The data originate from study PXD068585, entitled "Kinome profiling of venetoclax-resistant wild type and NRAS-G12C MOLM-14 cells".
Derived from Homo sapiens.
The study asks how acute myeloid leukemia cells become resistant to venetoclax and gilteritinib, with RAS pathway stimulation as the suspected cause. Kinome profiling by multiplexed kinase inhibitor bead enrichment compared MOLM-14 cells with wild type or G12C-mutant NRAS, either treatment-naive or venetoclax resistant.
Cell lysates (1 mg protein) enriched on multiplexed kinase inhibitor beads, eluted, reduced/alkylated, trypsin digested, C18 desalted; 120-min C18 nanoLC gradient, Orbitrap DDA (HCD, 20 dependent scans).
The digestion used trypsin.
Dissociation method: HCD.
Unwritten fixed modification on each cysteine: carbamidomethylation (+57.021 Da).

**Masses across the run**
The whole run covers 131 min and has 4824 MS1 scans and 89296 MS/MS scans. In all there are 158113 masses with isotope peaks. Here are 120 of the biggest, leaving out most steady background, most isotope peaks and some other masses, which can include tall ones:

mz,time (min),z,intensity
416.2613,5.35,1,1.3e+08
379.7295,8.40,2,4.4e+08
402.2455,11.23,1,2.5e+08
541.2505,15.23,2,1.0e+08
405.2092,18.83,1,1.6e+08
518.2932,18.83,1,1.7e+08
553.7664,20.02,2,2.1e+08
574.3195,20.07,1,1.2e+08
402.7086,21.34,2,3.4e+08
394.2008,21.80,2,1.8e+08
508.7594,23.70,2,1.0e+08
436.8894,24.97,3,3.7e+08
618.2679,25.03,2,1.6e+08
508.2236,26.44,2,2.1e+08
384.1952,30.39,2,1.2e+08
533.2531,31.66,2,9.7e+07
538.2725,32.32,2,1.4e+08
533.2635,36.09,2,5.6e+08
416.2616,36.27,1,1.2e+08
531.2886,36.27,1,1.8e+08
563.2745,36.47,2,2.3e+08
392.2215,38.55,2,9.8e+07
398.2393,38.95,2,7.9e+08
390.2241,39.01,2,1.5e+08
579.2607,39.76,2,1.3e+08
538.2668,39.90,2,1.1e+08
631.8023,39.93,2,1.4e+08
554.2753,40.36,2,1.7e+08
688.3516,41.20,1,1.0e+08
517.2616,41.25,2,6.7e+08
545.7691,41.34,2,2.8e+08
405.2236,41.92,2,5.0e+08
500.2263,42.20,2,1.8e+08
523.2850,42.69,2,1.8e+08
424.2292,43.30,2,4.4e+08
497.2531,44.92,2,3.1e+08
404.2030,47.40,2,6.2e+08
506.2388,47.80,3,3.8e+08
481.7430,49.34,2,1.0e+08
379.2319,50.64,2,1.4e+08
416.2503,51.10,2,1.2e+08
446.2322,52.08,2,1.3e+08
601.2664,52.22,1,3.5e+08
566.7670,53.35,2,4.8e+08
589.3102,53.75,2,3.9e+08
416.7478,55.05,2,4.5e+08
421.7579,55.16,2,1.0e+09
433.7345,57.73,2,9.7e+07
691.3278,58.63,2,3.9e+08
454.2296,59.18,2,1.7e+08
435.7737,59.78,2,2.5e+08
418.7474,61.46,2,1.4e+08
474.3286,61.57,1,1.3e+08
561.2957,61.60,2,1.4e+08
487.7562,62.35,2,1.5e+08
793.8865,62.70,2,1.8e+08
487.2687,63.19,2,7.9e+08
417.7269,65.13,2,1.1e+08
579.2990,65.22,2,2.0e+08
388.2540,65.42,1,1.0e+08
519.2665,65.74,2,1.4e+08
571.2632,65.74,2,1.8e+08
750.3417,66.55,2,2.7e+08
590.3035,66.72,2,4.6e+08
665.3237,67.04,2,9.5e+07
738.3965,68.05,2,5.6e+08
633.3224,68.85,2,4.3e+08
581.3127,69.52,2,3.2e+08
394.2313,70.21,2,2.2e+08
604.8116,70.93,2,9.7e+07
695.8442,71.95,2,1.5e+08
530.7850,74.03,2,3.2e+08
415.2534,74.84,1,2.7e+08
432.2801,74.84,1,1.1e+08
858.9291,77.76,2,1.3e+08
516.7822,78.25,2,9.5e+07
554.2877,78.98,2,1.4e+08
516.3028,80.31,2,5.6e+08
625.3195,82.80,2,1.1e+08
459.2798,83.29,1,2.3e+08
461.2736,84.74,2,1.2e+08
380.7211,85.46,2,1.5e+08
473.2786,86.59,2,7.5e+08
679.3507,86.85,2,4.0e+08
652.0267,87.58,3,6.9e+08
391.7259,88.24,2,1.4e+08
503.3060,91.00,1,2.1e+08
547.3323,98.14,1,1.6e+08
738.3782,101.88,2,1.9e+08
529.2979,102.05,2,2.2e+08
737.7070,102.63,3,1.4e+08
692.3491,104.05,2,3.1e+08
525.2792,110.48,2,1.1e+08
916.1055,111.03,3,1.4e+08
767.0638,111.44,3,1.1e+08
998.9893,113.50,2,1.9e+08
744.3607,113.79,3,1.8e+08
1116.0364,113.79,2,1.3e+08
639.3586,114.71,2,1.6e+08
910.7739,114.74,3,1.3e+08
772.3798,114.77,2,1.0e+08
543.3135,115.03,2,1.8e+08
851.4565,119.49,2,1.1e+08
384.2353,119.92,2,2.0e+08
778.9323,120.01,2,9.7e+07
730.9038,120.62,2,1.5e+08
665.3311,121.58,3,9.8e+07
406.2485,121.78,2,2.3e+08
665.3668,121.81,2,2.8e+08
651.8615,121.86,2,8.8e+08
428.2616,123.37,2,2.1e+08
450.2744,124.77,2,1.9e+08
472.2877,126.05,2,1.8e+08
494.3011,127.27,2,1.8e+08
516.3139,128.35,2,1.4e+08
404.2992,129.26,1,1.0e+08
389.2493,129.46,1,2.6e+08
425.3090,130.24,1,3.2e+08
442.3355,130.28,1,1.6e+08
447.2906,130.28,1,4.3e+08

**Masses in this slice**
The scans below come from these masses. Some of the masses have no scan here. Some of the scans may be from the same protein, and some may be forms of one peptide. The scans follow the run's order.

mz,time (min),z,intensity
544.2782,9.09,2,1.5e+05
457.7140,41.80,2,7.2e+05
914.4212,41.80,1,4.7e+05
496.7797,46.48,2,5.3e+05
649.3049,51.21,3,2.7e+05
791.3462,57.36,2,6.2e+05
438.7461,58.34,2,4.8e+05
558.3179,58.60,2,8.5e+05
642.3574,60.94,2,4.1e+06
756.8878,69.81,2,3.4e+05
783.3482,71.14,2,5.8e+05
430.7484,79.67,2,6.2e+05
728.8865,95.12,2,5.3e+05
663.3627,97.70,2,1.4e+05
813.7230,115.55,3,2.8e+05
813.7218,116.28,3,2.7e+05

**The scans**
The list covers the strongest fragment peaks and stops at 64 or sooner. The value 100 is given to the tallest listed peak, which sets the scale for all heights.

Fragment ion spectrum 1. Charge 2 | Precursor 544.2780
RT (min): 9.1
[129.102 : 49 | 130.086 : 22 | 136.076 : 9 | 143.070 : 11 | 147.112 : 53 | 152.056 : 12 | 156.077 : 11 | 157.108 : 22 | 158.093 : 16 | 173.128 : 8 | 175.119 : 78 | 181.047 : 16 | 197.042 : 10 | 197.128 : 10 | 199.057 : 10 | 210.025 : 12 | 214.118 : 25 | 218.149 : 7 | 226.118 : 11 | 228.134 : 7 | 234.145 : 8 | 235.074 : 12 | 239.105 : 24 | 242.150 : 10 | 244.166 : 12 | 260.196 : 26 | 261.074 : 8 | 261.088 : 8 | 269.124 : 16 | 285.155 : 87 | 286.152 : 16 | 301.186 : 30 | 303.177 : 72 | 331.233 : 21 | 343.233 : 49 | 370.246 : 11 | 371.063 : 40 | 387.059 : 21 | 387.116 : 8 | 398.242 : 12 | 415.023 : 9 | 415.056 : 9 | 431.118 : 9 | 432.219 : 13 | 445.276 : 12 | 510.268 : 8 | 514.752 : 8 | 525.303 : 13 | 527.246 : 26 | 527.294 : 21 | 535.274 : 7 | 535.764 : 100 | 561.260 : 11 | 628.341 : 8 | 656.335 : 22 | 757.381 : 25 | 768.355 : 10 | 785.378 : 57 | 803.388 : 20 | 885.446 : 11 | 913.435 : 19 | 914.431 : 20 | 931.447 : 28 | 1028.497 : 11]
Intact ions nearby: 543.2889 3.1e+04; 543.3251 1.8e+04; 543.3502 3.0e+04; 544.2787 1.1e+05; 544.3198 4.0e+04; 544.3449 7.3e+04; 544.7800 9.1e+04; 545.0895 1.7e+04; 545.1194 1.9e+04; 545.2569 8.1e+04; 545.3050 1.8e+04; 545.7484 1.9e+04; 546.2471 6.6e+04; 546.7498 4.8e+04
Interpreted peaks: y1 175.119 | y2 303.177 | y3 432.219 | y4 561.260 | y6 803.388 | y7 931.447 | b4 527.294 | b5 656.335 | b6 785.378 | b7 913.435 | y1-18 157.108 | y1-17 158.093 | y2-17 286.152 | b4-17 510.268 | b6-17 768.355 | a5 628.341 | a6 757.381 | a7 885.446 | parent-18^2+ 535.274 | parent-17^2+ 535.764 | b7 M+1 914.431
Potential peptides:
1. RQLEEEQR - 99%
Source protein: Mitogen-activated protein kinase kinase kinase kinase 4 (MAP4K4, O95819) (or a close relative)

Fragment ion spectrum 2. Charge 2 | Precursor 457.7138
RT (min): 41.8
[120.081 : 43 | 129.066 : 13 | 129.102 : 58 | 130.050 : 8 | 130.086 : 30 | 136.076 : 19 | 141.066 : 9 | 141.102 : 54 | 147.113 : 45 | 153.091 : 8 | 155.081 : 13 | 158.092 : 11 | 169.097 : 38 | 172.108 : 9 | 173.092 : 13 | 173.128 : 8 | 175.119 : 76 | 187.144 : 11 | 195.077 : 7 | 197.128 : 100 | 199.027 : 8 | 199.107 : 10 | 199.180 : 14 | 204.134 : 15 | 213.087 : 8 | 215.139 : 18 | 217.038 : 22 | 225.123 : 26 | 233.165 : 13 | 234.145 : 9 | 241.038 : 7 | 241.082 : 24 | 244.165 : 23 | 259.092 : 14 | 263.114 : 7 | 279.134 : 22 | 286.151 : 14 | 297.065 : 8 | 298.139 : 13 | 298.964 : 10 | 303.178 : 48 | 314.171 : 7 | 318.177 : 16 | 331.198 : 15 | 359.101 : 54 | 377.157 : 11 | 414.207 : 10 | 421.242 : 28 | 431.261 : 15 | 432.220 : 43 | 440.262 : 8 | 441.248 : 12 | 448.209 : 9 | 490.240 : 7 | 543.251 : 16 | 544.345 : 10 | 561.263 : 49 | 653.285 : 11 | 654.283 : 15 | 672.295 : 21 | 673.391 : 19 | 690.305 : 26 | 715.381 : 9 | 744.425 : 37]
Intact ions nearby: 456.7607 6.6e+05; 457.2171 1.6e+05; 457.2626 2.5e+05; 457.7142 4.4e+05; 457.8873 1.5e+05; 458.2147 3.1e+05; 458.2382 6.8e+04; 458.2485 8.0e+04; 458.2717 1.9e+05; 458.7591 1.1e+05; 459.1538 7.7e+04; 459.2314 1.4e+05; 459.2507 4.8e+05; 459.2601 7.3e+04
Compared with scan 1, this peptide measures about 173.13 Da lighter. Recurring here: scan 1's y1, y2, y3 and y4.
Interpreted peaks: y1 175.119 | y2 303.178 | y3 432.220 | y4 561.263 | y5 690.305 | b2 225.123 | y1-17 158.092 | y2-17 286.151 | y3-18 414.207 | y4-18 543.251 | y5-18 672.295 | a2 197.128
Potential peptides:
1. [-17.0265]-QLEEEQR - 99%
Source protein: Mitogen-activated protein kinase kinase kinase kinase 4 (MAP4K4, O95819) (or a close relative)
Another precursor seems to contribute: APAEILNGK, 2+, precursor 456.76. Ions: y1 147.113 | b2 169.097 | y2 204.134 | y3 318.177 | y4 431.261 | y5 544.345 | y6 673.391 | y7 744.425

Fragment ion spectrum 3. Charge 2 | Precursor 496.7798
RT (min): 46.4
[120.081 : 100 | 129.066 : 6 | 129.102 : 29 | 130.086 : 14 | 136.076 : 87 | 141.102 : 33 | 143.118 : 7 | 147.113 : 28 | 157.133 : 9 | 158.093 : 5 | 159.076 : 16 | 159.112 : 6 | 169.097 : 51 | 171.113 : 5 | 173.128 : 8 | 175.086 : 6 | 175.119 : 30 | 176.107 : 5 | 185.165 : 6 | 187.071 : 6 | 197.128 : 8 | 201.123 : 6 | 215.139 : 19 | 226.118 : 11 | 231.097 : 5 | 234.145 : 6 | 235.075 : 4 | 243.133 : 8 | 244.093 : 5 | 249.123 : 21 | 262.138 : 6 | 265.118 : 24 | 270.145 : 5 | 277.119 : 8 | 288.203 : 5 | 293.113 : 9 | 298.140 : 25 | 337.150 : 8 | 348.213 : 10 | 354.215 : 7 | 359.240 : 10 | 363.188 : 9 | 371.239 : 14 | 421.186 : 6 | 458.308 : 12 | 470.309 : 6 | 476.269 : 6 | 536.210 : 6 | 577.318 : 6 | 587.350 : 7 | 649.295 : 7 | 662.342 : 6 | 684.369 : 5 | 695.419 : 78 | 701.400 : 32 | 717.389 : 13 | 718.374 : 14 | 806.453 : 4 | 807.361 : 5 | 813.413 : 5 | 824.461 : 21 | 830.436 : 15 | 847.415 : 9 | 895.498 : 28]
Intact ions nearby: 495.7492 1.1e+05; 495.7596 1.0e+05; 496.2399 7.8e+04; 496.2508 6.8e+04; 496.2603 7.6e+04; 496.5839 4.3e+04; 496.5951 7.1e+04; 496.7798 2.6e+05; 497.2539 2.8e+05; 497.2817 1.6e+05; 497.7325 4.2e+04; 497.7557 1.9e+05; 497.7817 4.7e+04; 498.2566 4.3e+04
Interpreted peaks: y1 175.119 | y3 371.239 | y4 470.309 | y6 695.419 | y6^2+ 348.213 | y7 824.461 | y8 895.498 | b2 169.097 | b3 298.140 | y1-17 158.093 | y3-17 354.215 | y7-18 806.453 | a2 141.102 | a3 270.145
Potential peptides:
1. PAEPQVPVR - 99%
Source protein: Mitogen-activated protein kinase kinase kinase kinase 4 (MAP4K4, O95819)

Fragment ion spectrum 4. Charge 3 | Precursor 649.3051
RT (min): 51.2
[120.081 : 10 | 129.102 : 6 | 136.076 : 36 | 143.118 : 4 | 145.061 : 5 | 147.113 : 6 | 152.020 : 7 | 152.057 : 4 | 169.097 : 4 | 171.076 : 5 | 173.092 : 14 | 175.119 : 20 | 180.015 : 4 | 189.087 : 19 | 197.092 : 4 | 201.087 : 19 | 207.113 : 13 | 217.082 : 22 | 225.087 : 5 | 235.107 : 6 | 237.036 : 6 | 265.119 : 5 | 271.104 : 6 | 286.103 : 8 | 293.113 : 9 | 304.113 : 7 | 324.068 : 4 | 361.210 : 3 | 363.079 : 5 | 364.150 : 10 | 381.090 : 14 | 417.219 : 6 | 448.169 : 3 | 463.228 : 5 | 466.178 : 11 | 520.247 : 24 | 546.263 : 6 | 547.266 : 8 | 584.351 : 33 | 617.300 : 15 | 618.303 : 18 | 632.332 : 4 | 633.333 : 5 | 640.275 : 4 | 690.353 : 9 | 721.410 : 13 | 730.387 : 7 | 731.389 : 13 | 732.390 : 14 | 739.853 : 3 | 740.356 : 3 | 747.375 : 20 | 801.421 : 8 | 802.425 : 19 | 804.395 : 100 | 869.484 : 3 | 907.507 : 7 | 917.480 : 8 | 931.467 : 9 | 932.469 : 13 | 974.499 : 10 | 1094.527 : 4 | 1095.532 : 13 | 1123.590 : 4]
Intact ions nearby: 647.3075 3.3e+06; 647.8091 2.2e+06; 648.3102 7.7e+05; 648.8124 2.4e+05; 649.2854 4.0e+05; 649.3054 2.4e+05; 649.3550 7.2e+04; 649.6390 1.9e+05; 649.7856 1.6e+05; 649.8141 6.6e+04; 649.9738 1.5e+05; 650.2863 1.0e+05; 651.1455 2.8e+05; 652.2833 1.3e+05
Interpreted peaks: y1 175.119 | y5 584.351 | y6 721.410 | y6^2+ 361.210 | y8 907.507 | y10 1123.590 | b2 217.082 | b3 304.113 | y14-17^2+ 739.853 | b3-18 286.103 | a2 189.087 | internal ESF 364.150 | Imm-F 120.081 | y14-17^2+ M+1 740.356
Potential peptides:
1. SESFSNGNSESVHPALQR - 90%
Source protein: Mitogen-activated protein kinase kinase kinase kinase 4 (MAP4K4, O95819)

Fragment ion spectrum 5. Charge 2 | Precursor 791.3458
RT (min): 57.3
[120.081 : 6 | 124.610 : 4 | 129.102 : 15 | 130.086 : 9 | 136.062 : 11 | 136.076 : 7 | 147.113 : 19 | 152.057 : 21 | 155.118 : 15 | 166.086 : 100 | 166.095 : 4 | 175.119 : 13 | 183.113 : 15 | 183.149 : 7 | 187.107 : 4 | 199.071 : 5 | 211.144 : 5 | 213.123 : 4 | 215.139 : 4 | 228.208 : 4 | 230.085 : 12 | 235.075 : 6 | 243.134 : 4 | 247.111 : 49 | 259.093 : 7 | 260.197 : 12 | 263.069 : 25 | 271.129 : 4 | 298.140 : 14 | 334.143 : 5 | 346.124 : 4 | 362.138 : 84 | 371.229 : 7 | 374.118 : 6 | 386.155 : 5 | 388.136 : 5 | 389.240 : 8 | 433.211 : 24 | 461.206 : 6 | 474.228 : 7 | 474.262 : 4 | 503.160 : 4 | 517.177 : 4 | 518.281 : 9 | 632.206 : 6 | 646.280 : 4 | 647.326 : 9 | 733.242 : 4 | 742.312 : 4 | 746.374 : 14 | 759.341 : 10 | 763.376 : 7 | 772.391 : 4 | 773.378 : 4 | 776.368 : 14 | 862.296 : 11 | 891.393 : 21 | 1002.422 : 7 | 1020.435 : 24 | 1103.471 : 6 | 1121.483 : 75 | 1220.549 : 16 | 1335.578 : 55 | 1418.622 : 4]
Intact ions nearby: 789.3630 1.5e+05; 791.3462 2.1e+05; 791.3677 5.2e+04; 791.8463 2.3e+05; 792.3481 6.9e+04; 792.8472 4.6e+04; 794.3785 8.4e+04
Interpreted peaks: y1 147.113 | y2 260.197 | y3 389.240 | y4 518.281 | y5 647.326 | y6 776.368 | y7 891.393 | y8 1020.435 | y9 1121.483 | y10 1220.549 | y11 1335.578 | b2 247.111 | b3 362.138 | b4 461.206 | y1-18 129.102 | y1-17 130.086 | y3-18 371.229 | y6-17 759.341 | y8-18 1002.422 | y9-18 1103.471 | y12-64 1418.622 | b2-64 183.113 | b3-64 298.140 | a3 334.143 | a4 433.211 | internal EI-28 215.139 | internal M[+15.9949]D-28 235.075 | internal EI 243.134 | internal EE 259.093 | internal M[+15.9949]D 263.069 | internal TED 346.124 | internal EDE 374.118 | internal EEE 388.136 | internal EDEE 503.160 | internal EEEE 517.177
Potential peptides:
1. VM[+15.9949]DVTEDEEEEIK - 99%
Source protein: Mitogen-activated protein kinase kinase kinase kinase 4 (MAP4K4, O95819) (or a close relative)

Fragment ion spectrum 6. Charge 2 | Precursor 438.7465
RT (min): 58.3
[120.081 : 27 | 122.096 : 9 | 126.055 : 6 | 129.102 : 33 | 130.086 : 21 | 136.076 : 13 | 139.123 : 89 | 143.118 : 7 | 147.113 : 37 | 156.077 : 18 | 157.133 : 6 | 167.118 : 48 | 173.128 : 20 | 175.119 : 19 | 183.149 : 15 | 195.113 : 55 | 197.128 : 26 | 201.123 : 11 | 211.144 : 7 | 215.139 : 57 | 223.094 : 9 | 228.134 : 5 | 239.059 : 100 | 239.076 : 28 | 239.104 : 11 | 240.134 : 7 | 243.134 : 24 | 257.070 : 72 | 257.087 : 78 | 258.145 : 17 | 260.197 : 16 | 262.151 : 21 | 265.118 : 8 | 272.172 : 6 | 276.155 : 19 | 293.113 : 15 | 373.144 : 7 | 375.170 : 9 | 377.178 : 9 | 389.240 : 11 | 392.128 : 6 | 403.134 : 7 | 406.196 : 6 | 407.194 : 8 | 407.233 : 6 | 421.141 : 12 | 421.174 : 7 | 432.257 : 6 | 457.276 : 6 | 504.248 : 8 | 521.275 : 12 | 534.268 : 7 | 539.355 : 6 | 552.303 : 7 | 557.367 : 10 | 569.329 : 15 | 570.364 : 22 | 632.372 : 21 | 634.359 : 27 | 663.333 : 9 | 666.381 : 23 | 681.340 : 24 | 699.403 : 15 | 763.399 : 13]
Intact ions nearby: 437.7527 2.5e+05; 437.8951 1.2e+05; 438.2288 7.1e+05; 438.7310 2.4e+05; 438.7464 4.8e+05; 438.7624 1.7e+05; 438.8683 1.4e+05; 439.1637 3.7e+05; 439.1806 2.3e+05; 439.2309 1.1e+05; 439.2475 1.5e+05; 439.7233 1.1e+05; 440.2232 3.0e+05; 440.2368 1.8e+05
Interpreted peaks: y1 147.113 | y2 260.197 | y3 407.233 | y4 521.275 | y5 634.359 | y6 763.399 | b2 243.134 | y1-18 129.102 | y1-17 130.086 | y4-64 457.276 | y4-17 504.248 | y5-64 570.364 | y6-64 699.403 | b6-64 666.381 | a2 215.139
Potential peptides:
1. LEINM[+15.9949]LK - 99%
Source protein: Mitogen-activated protein kinase kinase kinase kinase 4 (MAP4K4, O95819)

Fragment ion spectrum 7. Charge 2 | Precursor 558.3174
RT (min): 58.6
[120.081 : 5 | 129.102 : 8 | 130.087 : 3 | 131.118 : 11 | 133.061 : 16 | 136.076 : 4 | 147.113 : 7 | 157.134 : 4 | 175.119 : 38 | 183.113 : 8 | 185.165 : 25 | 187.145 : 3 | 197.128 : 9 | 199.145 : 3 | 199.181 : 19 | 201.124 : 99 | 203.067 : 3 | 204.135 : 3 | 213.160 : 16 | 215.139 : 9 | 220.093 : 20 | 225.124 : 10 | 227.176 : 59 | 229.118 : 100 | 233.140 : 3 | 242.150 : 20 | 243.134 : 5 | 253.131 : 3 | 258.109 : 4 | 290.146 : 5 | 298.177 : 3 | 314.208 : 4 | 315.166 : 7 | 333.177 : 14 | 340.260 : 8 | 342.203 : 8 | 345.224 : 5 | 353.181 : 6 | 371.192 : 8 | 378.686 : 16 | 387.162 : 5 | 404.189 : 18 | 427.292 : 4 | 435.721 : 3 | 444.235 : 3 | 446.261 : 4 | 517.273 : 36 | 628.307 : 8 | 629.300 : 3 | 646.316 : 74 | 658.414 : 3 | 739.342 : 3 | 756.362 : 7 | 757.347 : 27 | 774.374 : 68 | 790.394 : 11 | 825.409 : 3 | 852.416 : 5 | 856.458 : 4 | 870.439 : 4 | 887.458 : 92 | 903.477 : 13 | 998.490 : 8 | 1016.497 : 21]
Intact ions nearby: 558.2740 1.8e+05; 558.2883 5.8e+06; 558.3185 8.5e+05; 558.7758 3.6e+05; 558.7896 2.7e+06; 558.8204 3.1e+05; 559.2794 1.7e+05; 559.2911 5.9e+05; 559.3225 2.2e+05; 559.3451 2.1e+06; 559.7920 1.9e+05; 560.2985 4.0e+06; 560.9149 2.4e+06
Interpreted peaks: y1 147.113 | y4 446.261 | y7 790.394 | y8 903.477 | b2 213.160 | b4 427.292 | y1-18 129.102 | y1-17 130.087 | a2 185.165
Potential peptides:
1. VLLTENAEVK - 65%
Source protein: Mitogen-activated protein kinase kinase kinase kinase 4 (MAP4K4, O95819) (or a close relative), if the peptide is right

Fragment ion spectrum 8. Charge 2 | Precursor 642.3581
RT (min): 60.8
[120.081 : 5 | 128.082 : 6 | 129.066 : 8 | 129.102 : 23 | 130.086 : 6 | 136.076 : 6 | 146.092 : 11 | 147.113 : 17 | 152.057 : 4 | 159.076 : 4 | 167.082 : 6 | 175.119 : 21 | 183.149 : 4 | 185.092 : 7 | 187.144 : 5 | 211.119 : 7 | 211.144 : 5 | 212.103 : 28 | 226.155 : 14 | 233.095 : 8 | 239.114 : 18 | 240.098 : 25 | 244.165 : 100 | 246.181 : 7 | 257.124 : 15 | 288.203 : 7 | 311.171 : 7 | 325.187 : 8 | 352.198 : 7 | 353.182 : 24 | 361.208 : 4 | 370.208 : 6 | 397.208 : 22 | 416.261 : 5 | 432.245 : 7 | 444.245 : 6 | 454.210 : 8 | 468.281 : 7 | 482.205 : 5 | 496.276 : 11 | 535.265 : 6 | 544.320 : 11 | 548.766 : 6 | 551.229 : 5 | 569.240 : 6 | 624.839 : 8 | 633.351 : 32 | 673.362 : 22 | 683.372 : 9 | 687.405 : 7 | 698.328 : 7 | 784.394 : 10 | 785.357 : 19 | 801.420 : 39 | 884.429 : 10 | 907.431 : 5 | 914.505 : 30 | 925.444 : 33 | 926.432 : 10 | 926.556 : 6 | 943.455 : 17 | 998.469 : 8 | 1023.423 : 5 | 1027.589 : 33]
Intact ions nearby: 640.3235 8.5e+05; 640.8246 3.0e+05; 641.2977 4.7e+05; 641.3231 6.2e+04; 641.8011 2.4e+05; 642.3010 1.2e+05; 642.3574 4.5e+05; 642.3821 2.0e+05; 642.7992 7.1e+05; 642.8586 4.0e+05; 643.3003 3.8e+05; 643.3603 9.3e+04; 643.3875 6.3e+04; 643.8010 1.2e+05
Interpreted peaks: y1 175.119 | y2 288.203 | y3 416.261 | y4 544.320 | y5 673.362 | y6 801.420 | y7 914.505 | y8 1027.589 | b2 257.124 | b3 370.208 | y6-17 784.394 | b2-18 239.114 | b2-17 240.098 | b3-18 352.198 | b3-17 353.182 | parent-18^2+ 633.351
Potential peptides:
1. QQLLQEQQLR - 99%
Source protein: Mitogen-activated protein kinase kinase kinase kinase 4 (MAP4K4, O95819)

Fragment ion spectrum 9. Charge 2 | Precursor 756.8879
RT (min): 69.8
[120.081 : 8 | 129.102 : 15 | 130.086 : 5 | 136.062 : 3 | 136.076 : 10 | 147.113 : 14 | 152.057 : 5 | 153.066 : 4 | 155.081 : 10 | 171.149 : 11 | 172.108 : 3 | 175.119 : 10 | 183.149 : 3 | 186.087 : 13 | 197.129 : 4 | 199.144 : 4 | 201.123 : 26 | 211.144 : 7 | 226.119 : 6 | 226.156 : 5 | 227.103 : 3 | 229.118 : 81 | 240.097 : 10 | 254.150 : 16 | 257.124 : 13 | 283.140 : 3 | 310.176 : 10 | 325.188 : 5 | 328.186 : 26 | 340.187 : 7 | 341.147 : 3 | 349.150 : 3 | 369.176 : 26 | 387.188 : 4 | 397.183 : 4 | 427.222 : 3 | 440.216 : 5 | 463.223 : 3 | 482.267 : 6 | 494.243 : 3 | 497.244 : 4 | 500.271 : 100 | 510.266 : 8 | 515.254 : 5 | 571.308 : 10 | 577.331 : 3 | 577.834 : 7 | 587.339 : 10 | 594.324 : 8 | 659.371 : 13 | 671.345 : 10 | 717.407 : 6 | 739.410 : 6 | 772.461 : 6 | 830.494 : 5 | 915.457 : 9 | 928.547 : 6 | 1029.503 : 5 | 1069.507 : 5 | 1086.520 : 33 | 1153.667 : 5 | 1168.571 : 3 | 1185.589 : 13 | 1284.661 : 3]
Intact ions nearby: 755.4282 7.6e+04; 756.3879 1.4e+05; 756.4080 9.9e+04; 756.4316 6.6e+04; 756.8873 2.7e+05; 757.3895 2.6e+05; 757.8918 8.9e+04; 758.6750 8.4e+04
Interpreted peaks: y1 147.113 | y2 310.176 | y5 594.324 | y8 915.457 | y9 1029.503 | y9^2+ 515.254 | y10 1086.520 | y11 1185.589 | y12 1284.661 | b2 229.118 | b3 328.186 | y1-18 129.102 | y1-17 130.086 | y11-17 1168.571 | a2 201.123 | internal YGQ 349.150 | Imm-Y 136.076
Potential peptides:
1. VEVVGNGTYGQVYK - 99%
Source protein: Mitogen-activated protein kinase kinase kinase kinase 4 (MAP4K4, O95819) (or a close relative)

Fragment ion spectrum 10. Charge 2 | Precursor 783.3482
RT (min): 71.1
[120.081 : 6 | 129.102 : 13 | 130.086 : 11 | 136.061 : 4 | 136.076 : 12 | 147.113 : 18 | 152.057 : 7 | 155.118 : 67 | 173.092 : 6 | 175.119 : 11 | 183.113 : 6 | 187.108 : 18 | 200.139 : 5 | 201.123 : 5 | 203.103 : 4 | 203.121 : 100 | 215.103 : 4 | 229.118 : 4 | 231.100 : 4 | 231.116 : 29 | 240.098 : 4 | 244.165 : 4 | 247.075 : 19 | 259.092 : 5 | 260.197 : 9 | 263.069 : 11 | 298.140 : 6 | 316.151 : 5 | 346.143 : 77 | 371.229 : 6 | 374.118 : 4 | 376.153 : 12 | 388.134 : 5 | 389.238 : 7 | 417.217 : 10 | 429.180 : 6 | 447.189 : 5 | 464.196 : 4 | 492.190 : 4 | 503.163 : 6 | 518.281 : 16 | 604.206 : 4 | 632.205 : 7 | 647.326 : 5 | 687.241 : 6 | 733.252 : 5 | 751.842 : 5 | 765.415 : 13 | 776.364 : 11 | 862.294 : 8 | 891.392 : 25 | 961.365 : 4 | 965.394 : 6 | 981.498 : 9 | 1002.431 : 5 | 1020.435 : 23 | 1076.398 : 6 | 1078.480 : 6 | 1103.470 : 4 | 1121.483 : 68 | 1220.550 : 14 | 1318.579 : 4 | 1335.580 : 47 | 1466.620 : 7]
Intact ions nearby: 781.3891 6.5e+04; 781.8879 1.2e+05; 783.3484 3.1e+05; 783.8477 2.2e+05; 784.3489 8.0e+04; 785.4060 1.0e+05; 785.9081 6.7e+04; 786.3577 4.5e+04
Compared with scan 5, this peptide measures about 16.00 Da lighter. Recurring here: that scan's y4, y5, y6, y7, y8, y9, y10 and y11. Shifted by that mass: scan 5's b2 to 231.116, b3 to 346.143.
Interpreted peaks: y1 147.113 | y2 260.197 | y3 389.238 | y4 518.281 | y5 647.326 | y6 776.364 | y7 891.392 | y8 1020.435 | y9 1121.483 | y10 1220.550 | y11 1335.580 | y12 1466.620 | b2 231.116 | b3 346.143 | y1-18 129.102 | y1-17 130.086 | y3-18 371.229 | y8-18 1002.431 | y9-18 1103.470 | a2 203.121 | internal VT-18 183.113 | internal DV-28 187.108 | internal VT 201.123 | internal DV 215.103 | internal MD 247.075 | internal EE 259.092 | internal DVT-18 298.140 | internal DVT 316.151 | internal EDE 374.118 | internal EEE 388.134 | internal MDVT 447.189 | internal EDEE 503.163
Potential peptides:
1. VMDVTEDEEEEIK - 99%
Source protein: Mitogen-activated protein kinase kinase kinase kinase 4 (MAP4K4, O95819) (or a close relative)

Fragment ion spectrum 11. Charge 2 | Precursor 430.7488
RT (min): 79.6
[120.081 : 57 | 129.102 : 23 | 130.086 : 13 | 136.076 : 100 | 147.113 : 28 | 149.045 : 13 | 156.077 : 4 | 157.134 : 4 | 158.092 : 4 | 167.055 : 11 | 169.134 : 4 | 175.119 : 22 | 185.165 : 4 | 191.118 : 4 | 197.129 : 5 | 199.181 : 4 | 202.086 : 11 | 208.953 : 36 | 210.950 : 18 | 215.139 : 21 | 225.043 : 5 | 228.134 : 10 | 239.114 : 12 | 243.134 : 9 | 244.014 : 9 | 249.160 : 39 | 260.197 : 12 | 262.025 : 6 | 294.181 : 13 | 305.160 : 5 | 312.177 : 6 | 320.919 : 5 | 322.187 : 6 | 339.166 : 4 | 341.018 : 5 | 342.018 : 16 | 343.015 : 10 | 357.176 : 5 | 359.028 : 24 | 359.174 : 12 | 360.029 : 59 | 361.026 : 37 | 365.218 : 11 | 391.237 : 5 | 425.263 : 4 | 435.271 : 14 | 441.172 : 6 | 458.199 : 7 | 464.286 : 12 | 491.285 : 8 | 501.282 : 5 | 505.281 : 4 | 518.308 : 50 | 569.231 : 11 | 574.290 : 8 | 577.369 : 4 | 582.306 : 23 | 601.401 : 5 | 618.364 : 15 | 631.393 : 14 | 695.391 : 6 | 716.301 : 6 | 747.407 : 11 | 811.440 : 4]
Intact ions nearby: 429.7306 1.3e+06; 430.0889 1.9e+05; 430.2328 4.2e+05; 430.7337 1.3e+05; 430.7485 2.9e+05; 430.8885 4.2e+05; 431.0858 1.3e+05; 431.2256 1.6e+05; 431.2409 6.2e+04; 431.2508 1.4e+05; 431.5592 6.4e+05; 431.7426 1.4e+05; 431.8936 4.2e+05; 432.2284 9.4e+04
Relative to scan 6, the neutral mass is about 16.00 Da lighter. Recurring here: that scan's b2, y1 and y2. Shifted by that mass: scan 6's y3 to 391.237, y4 to 505.281, y5 to 618.364, y6 to 747.407.
Interpreted peaks: y1 147.113 | y2 260.197 | y3 391.237 | y4 505.281 | y5 618.364 | y6 747.407 | b2 243.134 | y1-18 129.102 | y1-17 130.086 | a2 215.139
Potential peptides:
1. LEINMLK - 90%
Source protein: Mitogen-activated protein kinase kinase kinase kinase 4 (MAP4K4, O95819)

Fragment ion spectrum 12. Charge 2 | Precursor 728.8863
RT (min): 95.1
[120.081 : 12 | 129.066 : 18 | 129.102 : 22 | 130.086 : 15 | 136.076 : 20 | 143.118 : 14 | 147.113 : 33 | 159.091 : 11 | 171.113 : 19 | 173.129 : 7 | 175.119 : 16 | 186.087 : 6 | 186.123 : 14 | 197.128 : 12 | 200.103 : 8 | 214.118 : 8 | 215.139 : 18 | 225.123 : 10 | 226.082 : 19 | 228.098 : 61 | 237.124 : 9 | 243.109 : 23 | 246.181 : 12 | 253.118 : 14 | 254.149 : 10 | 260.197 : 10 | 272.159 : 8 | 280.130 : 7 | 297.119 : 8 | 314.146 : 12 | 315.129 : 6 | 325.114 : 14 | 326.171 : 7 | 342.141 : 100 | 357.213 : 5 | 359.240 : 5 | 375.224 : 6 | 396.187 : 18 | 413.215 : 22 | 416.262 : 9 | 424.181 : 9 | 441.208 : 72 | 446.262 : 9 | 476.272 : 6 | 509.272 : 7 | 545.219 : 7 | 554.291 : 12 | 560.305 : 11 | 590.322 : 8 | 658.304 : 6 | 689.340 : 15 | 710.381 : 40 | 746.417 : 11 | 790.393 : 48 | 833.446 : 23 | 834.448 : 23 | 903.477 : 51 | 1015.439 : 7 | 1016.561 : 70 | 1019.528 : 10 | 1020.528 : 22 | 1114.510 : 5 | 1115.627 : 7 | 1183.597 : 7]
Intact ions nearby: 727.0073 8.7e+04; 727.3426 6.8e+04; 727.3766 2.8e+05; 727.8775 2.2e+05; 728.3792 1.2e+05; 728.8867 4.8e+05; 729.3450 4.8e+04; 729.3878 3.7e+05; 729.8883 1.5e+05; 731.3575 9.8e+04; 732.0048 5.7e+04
Interpreted peaks: y1 147.113 | y2 246.181 | y3 375.224 | y4 446.262 | y5 560.305 | y6 689.340 | y7 790.393 | y8 903.477 | y9 1016.561 | y10 1115.627 | b2 228.098 | b3 342.141 | b4 441.208 | b5 554.291 | y1-18 129.102 | y1-17 130.086 | y3-18 357.213 | b3-17 325.114 | b4-17 424.181 | a2 200.103 | a3 314.146 | a4 413.215 | internal NA 186.087 | internal NV-28 186.123 | internal LT-18 197.128 | internal NV 214.118 | internal LT 215.139 | internal QN 243.109 | internal ENA-18 297.119 | internal ENA 315.129
Potential peptides:
1. [+42.0106]-GQNVLLTENAEVK - 85%
Source protein: Mitogen-activated protein kinase kinase kinase kinase 4 (MAP4K4, O95819) (or a close relative)

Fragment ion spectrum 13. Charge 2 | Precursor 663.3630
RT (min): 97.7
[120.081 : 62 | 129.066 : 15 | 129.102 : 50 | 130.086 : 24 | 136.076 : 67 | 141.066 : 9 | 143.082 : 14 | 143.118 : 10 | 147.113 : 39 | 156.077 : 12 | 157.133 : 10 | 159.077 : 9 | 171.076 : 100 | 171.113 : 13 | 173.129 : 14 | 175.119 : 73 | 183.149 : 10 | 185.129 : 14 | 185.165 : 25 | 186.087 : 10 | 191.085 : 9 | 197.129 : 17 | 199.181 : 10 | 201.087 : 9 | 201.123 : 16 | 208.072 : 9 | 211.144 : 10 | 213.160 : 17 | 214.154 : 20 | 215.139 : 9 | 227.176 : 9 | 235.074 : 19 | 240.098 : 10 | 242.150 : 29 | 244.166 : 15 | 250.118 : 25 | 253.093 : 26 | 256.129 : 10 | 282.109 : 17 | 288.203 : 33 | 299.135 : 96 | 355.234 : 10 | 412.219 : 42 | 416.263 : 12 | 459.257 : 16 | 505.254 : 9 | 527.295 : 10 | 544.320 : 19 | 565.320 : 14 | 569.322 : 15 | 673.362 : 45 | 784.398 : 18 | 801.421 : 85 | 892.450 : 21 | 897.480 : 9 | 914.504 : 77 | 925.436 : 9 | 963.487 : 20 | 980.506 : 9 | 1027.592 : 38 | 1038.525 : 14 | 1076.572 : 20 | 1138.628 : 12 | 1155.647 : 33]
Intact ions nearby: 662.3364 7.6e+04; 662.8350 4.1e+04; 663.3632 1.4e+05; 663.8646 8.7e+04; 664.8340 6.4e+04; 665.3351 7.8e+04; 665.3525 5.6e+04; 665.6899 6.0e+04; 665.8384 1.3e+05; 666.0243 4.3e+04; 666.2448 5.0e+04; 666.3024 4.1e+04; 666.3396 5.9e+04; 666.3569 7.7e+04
Compared with scan 8, this peptide measures about 42.01 Da heavier. Shared peaks include scan 8's y1, y2, y3, y4, y5, y6, y7 and y8. Shifted by that mass: that scan's b2 to 299.135, b3 to 412.219.
Interpreted peaks: y1 175.119 | y2 288.203 | y3 416.263 | y4 544.320 | y5 673.362 | y6 801.421 | y7 914.504 | y8 1027.592 | y9 1155.647 | b1 171.076 | b2 299.135 | b3 412.219 | b8 1038.525 | y4-17 527.295 | y6-17 784.398 | y7-17 897.480 | y9-17 1138.628 | y9-18^2+ 569.322 | b2-17 282.109 | b7-18 892.450 | a1 143.082 | internal LL-28 199.181 | internal QL-28 214.154 | internal LL 227.176 | internal QL 242.150 | internal QLL 355.234
Potential peptides:
1. [+42.0106]-QQLLQEQQLR - 90%
Source protein: Mitogen-activated protein kinase kinase kinase kinase 4 (MAP4K4, O95819)

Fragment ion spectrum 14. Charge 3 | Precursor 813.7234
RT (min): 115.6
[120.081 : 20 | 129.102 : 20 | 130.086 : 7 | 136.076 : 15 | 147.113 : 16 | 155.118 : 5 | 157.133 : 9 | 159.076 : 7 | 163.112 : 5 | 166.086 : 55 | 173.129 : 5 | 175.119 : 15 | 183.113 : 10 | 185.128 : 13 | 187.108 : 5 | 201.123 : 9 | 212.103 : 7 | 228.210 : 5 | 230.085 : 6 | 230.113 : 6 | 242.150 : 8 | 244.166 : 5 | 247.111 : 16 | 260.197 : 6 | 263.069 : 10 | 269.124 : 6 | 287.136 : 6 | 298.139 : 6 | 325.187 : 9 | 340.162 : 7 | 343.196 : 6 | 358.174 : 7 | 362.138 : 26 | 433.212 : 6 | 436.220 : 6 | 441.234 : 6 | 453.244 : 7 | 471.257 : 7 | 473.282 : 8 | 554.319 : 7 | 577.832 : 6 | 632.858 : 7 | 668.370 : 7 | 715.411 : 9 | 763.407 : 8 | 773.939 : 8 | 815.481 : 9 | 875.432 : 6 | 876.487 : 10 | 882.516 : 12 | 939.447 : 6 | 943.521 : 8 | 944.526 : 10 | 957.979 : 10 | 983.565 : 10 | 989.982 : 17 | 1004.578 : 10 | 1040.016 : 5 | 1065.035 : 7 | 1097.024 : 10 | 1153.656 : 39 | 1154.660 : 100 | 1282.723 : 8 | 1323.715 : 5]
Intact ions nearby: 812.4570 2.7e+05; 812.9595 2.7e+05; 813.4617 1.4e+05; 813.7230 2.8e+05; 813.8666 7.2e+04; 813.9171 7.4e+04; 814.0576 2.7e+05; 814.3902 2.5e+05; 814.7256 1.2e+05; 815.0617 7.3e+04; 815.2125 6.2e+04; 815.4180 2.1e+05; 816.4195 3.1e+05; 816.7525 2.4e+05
Relative to scan 5, this peptide measures about 857.47 Da heavier. The peaks in common include that scan's b2, b3, y1 and y2.
Interpreted peaks: y1 147.113 | y2 260.197 | y6 763.407 | y7 876.487 | y8 1004.578 | y15^2+ 939.447 | y16^2+ 989.982 | y18^2+ 1097.024 | b2 247.111 | b3 362.138 | y1-18 129.102 | y1-17 130.086 | y16-64^2+ 957.979 | y18-64^2+ 1065.035 | b2-64 183.113 | b3-64 298.139
Potential peptides:
1. VM[+15.9949]DVTEDEEEEIKLEINM[+15.9949]LK - 90%
Source protein: Mitogen-activated protein kinase kinase kinase kinase 4 (MAP4K4, O95819)
Another precursor seems to contribute: LAGTQPLEVLEAVQR, 2+, precursor 812.46. Ions: y1 175.119 | b2 185.128 | b3 242.150 | b4 343.196 | b5 471.257 | y4 473.282 | y6 715.411 | y8 943.521 | y10 1153.656

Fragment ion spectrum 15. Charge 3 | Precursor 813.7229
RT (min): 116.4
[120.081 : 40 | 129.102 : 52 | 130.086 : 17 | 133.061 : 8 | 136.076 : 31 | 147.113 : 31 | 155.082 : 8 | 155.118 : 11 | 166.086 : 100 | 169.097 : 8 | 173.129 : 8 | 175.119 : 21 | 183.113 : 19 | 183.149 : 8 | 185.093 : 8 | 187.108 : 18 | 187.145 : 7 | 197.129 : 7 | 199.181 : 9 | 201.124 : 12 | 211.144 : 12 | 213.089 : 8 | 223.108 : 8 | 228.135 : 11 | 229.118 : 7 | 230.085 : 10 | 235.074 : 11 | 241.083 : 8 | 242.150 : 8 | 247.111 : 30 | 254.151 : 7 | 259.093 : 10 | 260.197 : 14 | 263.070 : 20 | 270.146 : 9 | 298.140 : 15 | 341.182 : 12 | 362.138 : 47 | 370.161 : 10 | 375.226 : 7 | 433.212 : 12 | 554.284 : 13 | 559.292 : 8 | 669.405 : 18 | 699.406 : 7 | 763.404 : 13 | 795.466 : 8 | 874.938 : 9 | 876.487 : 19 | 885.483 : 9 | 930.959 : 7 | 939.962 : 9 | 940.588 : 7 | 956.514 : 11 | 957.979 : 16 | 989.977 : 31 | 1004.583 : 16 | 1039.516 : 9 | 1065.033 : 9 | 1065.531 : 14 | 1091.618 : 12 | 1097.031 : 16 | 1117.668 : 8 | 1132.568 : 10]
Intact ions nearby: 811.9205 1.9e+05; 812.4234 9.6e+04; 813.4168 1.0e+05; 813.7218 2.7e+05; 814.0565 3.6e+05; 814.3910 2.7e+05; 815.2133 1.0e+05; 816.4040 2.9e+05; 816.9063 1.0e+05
The same precursor as scan 14. The peaks in common include scan 14's b3, y1, y2, y6, y7, y8, y16^2+ and y18^2+.
Interpreted peaks: y1 147.113 | y2 260.197 | y6 763.404 | y7 876.487 | y8 1004.583 | y9 1117.668 | y14^2+ 874.938 | y16^2+ 989.977 | y17^2+ 1039.516 | y18^2+ 1097.031 | b2 247.111 | b3 362.138 | y1-18 129.102 | y1-17 130.086 | y6-64 699.406 | y8-64 940.588 | y16-64^2+ 957.979 | y18-64^2+ 1065.033 | b2-64 183.113 | b3-64 298.140 | y18-64^2+ M+1 1065.531
Potential peptides:
1. VM[+15.9949]DVTEDEEEEIKLEINM[+15.9949]LK - 99%
Source protein: Mitogen-activated protein kinase kinase kinase kinase 4 (MAP4K4, O95819)

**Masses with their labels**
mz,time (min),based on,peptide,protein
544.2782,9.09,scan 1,RQLEEEQR,MAP4K4 (or a close relative)
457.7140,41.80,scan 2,[-17.0265]-QLEEEQR,MAP4K4 (or a close relative)
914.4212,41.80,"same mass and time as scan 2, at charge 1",[-17.0265]-QLEEEQR,MAP4K4 (or a close relative)
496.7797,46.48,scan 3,PAEPQVPVR,MAP4K4
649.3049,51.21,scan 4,SESFSNGNSESVHPALQR,MAP4K4
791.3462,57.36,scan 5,VM[+15.9949]DVTEDEEEEIK,MAP4K4 (or a close relative)
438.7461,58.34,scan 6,LEINM[+15.9949]LK,MAP4K4
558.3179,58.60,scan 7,VLLTENAEVK (uncertain),"MAP4K4 (or a close relative), if the peptide is right"
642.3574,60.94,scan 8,QQLLQEQQLR,MAP4K4
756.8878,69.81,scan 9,VEVVGNGTYGQVYK,MAP4K4 (or a close relative)
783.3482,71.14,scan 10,VMDVTEDEEEEIK,MAP4K4 (or a close relative)
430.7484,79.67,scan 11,LEINMLK,MAP4K4
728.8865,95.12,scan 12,[+42.0106]-GQNVLLTENAEVK,MAP4K4 (or a close relative)
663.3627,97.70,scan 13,[+42.0106]-QQLLQEQQLR,MAP4K4
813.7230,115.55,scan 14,VM[+15.9949]DVTEDEEEEIKLEINM[+15.9949]LK,MAP4K4
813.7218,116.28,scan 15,VM[+15.9949]DVTEDEEEEIKLEINM[+15.9949]LK,MAP4K4

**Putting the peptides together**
- Scans 1, 2, 3, 4, 5, 6, 8, 9, 10, 11, 12, 13, 14 and 15: 10 peptides of Mitogen-activated protein kinase kinase kinase kinase 4 (MAP4K4, O95819). These scans cover residues 28-41, 55-74, 156-168, 373-382, 470-477 and 600-626 of its 1239 residues. 5 of the peptides could also come from a close relative. Scan 7 may belong here too.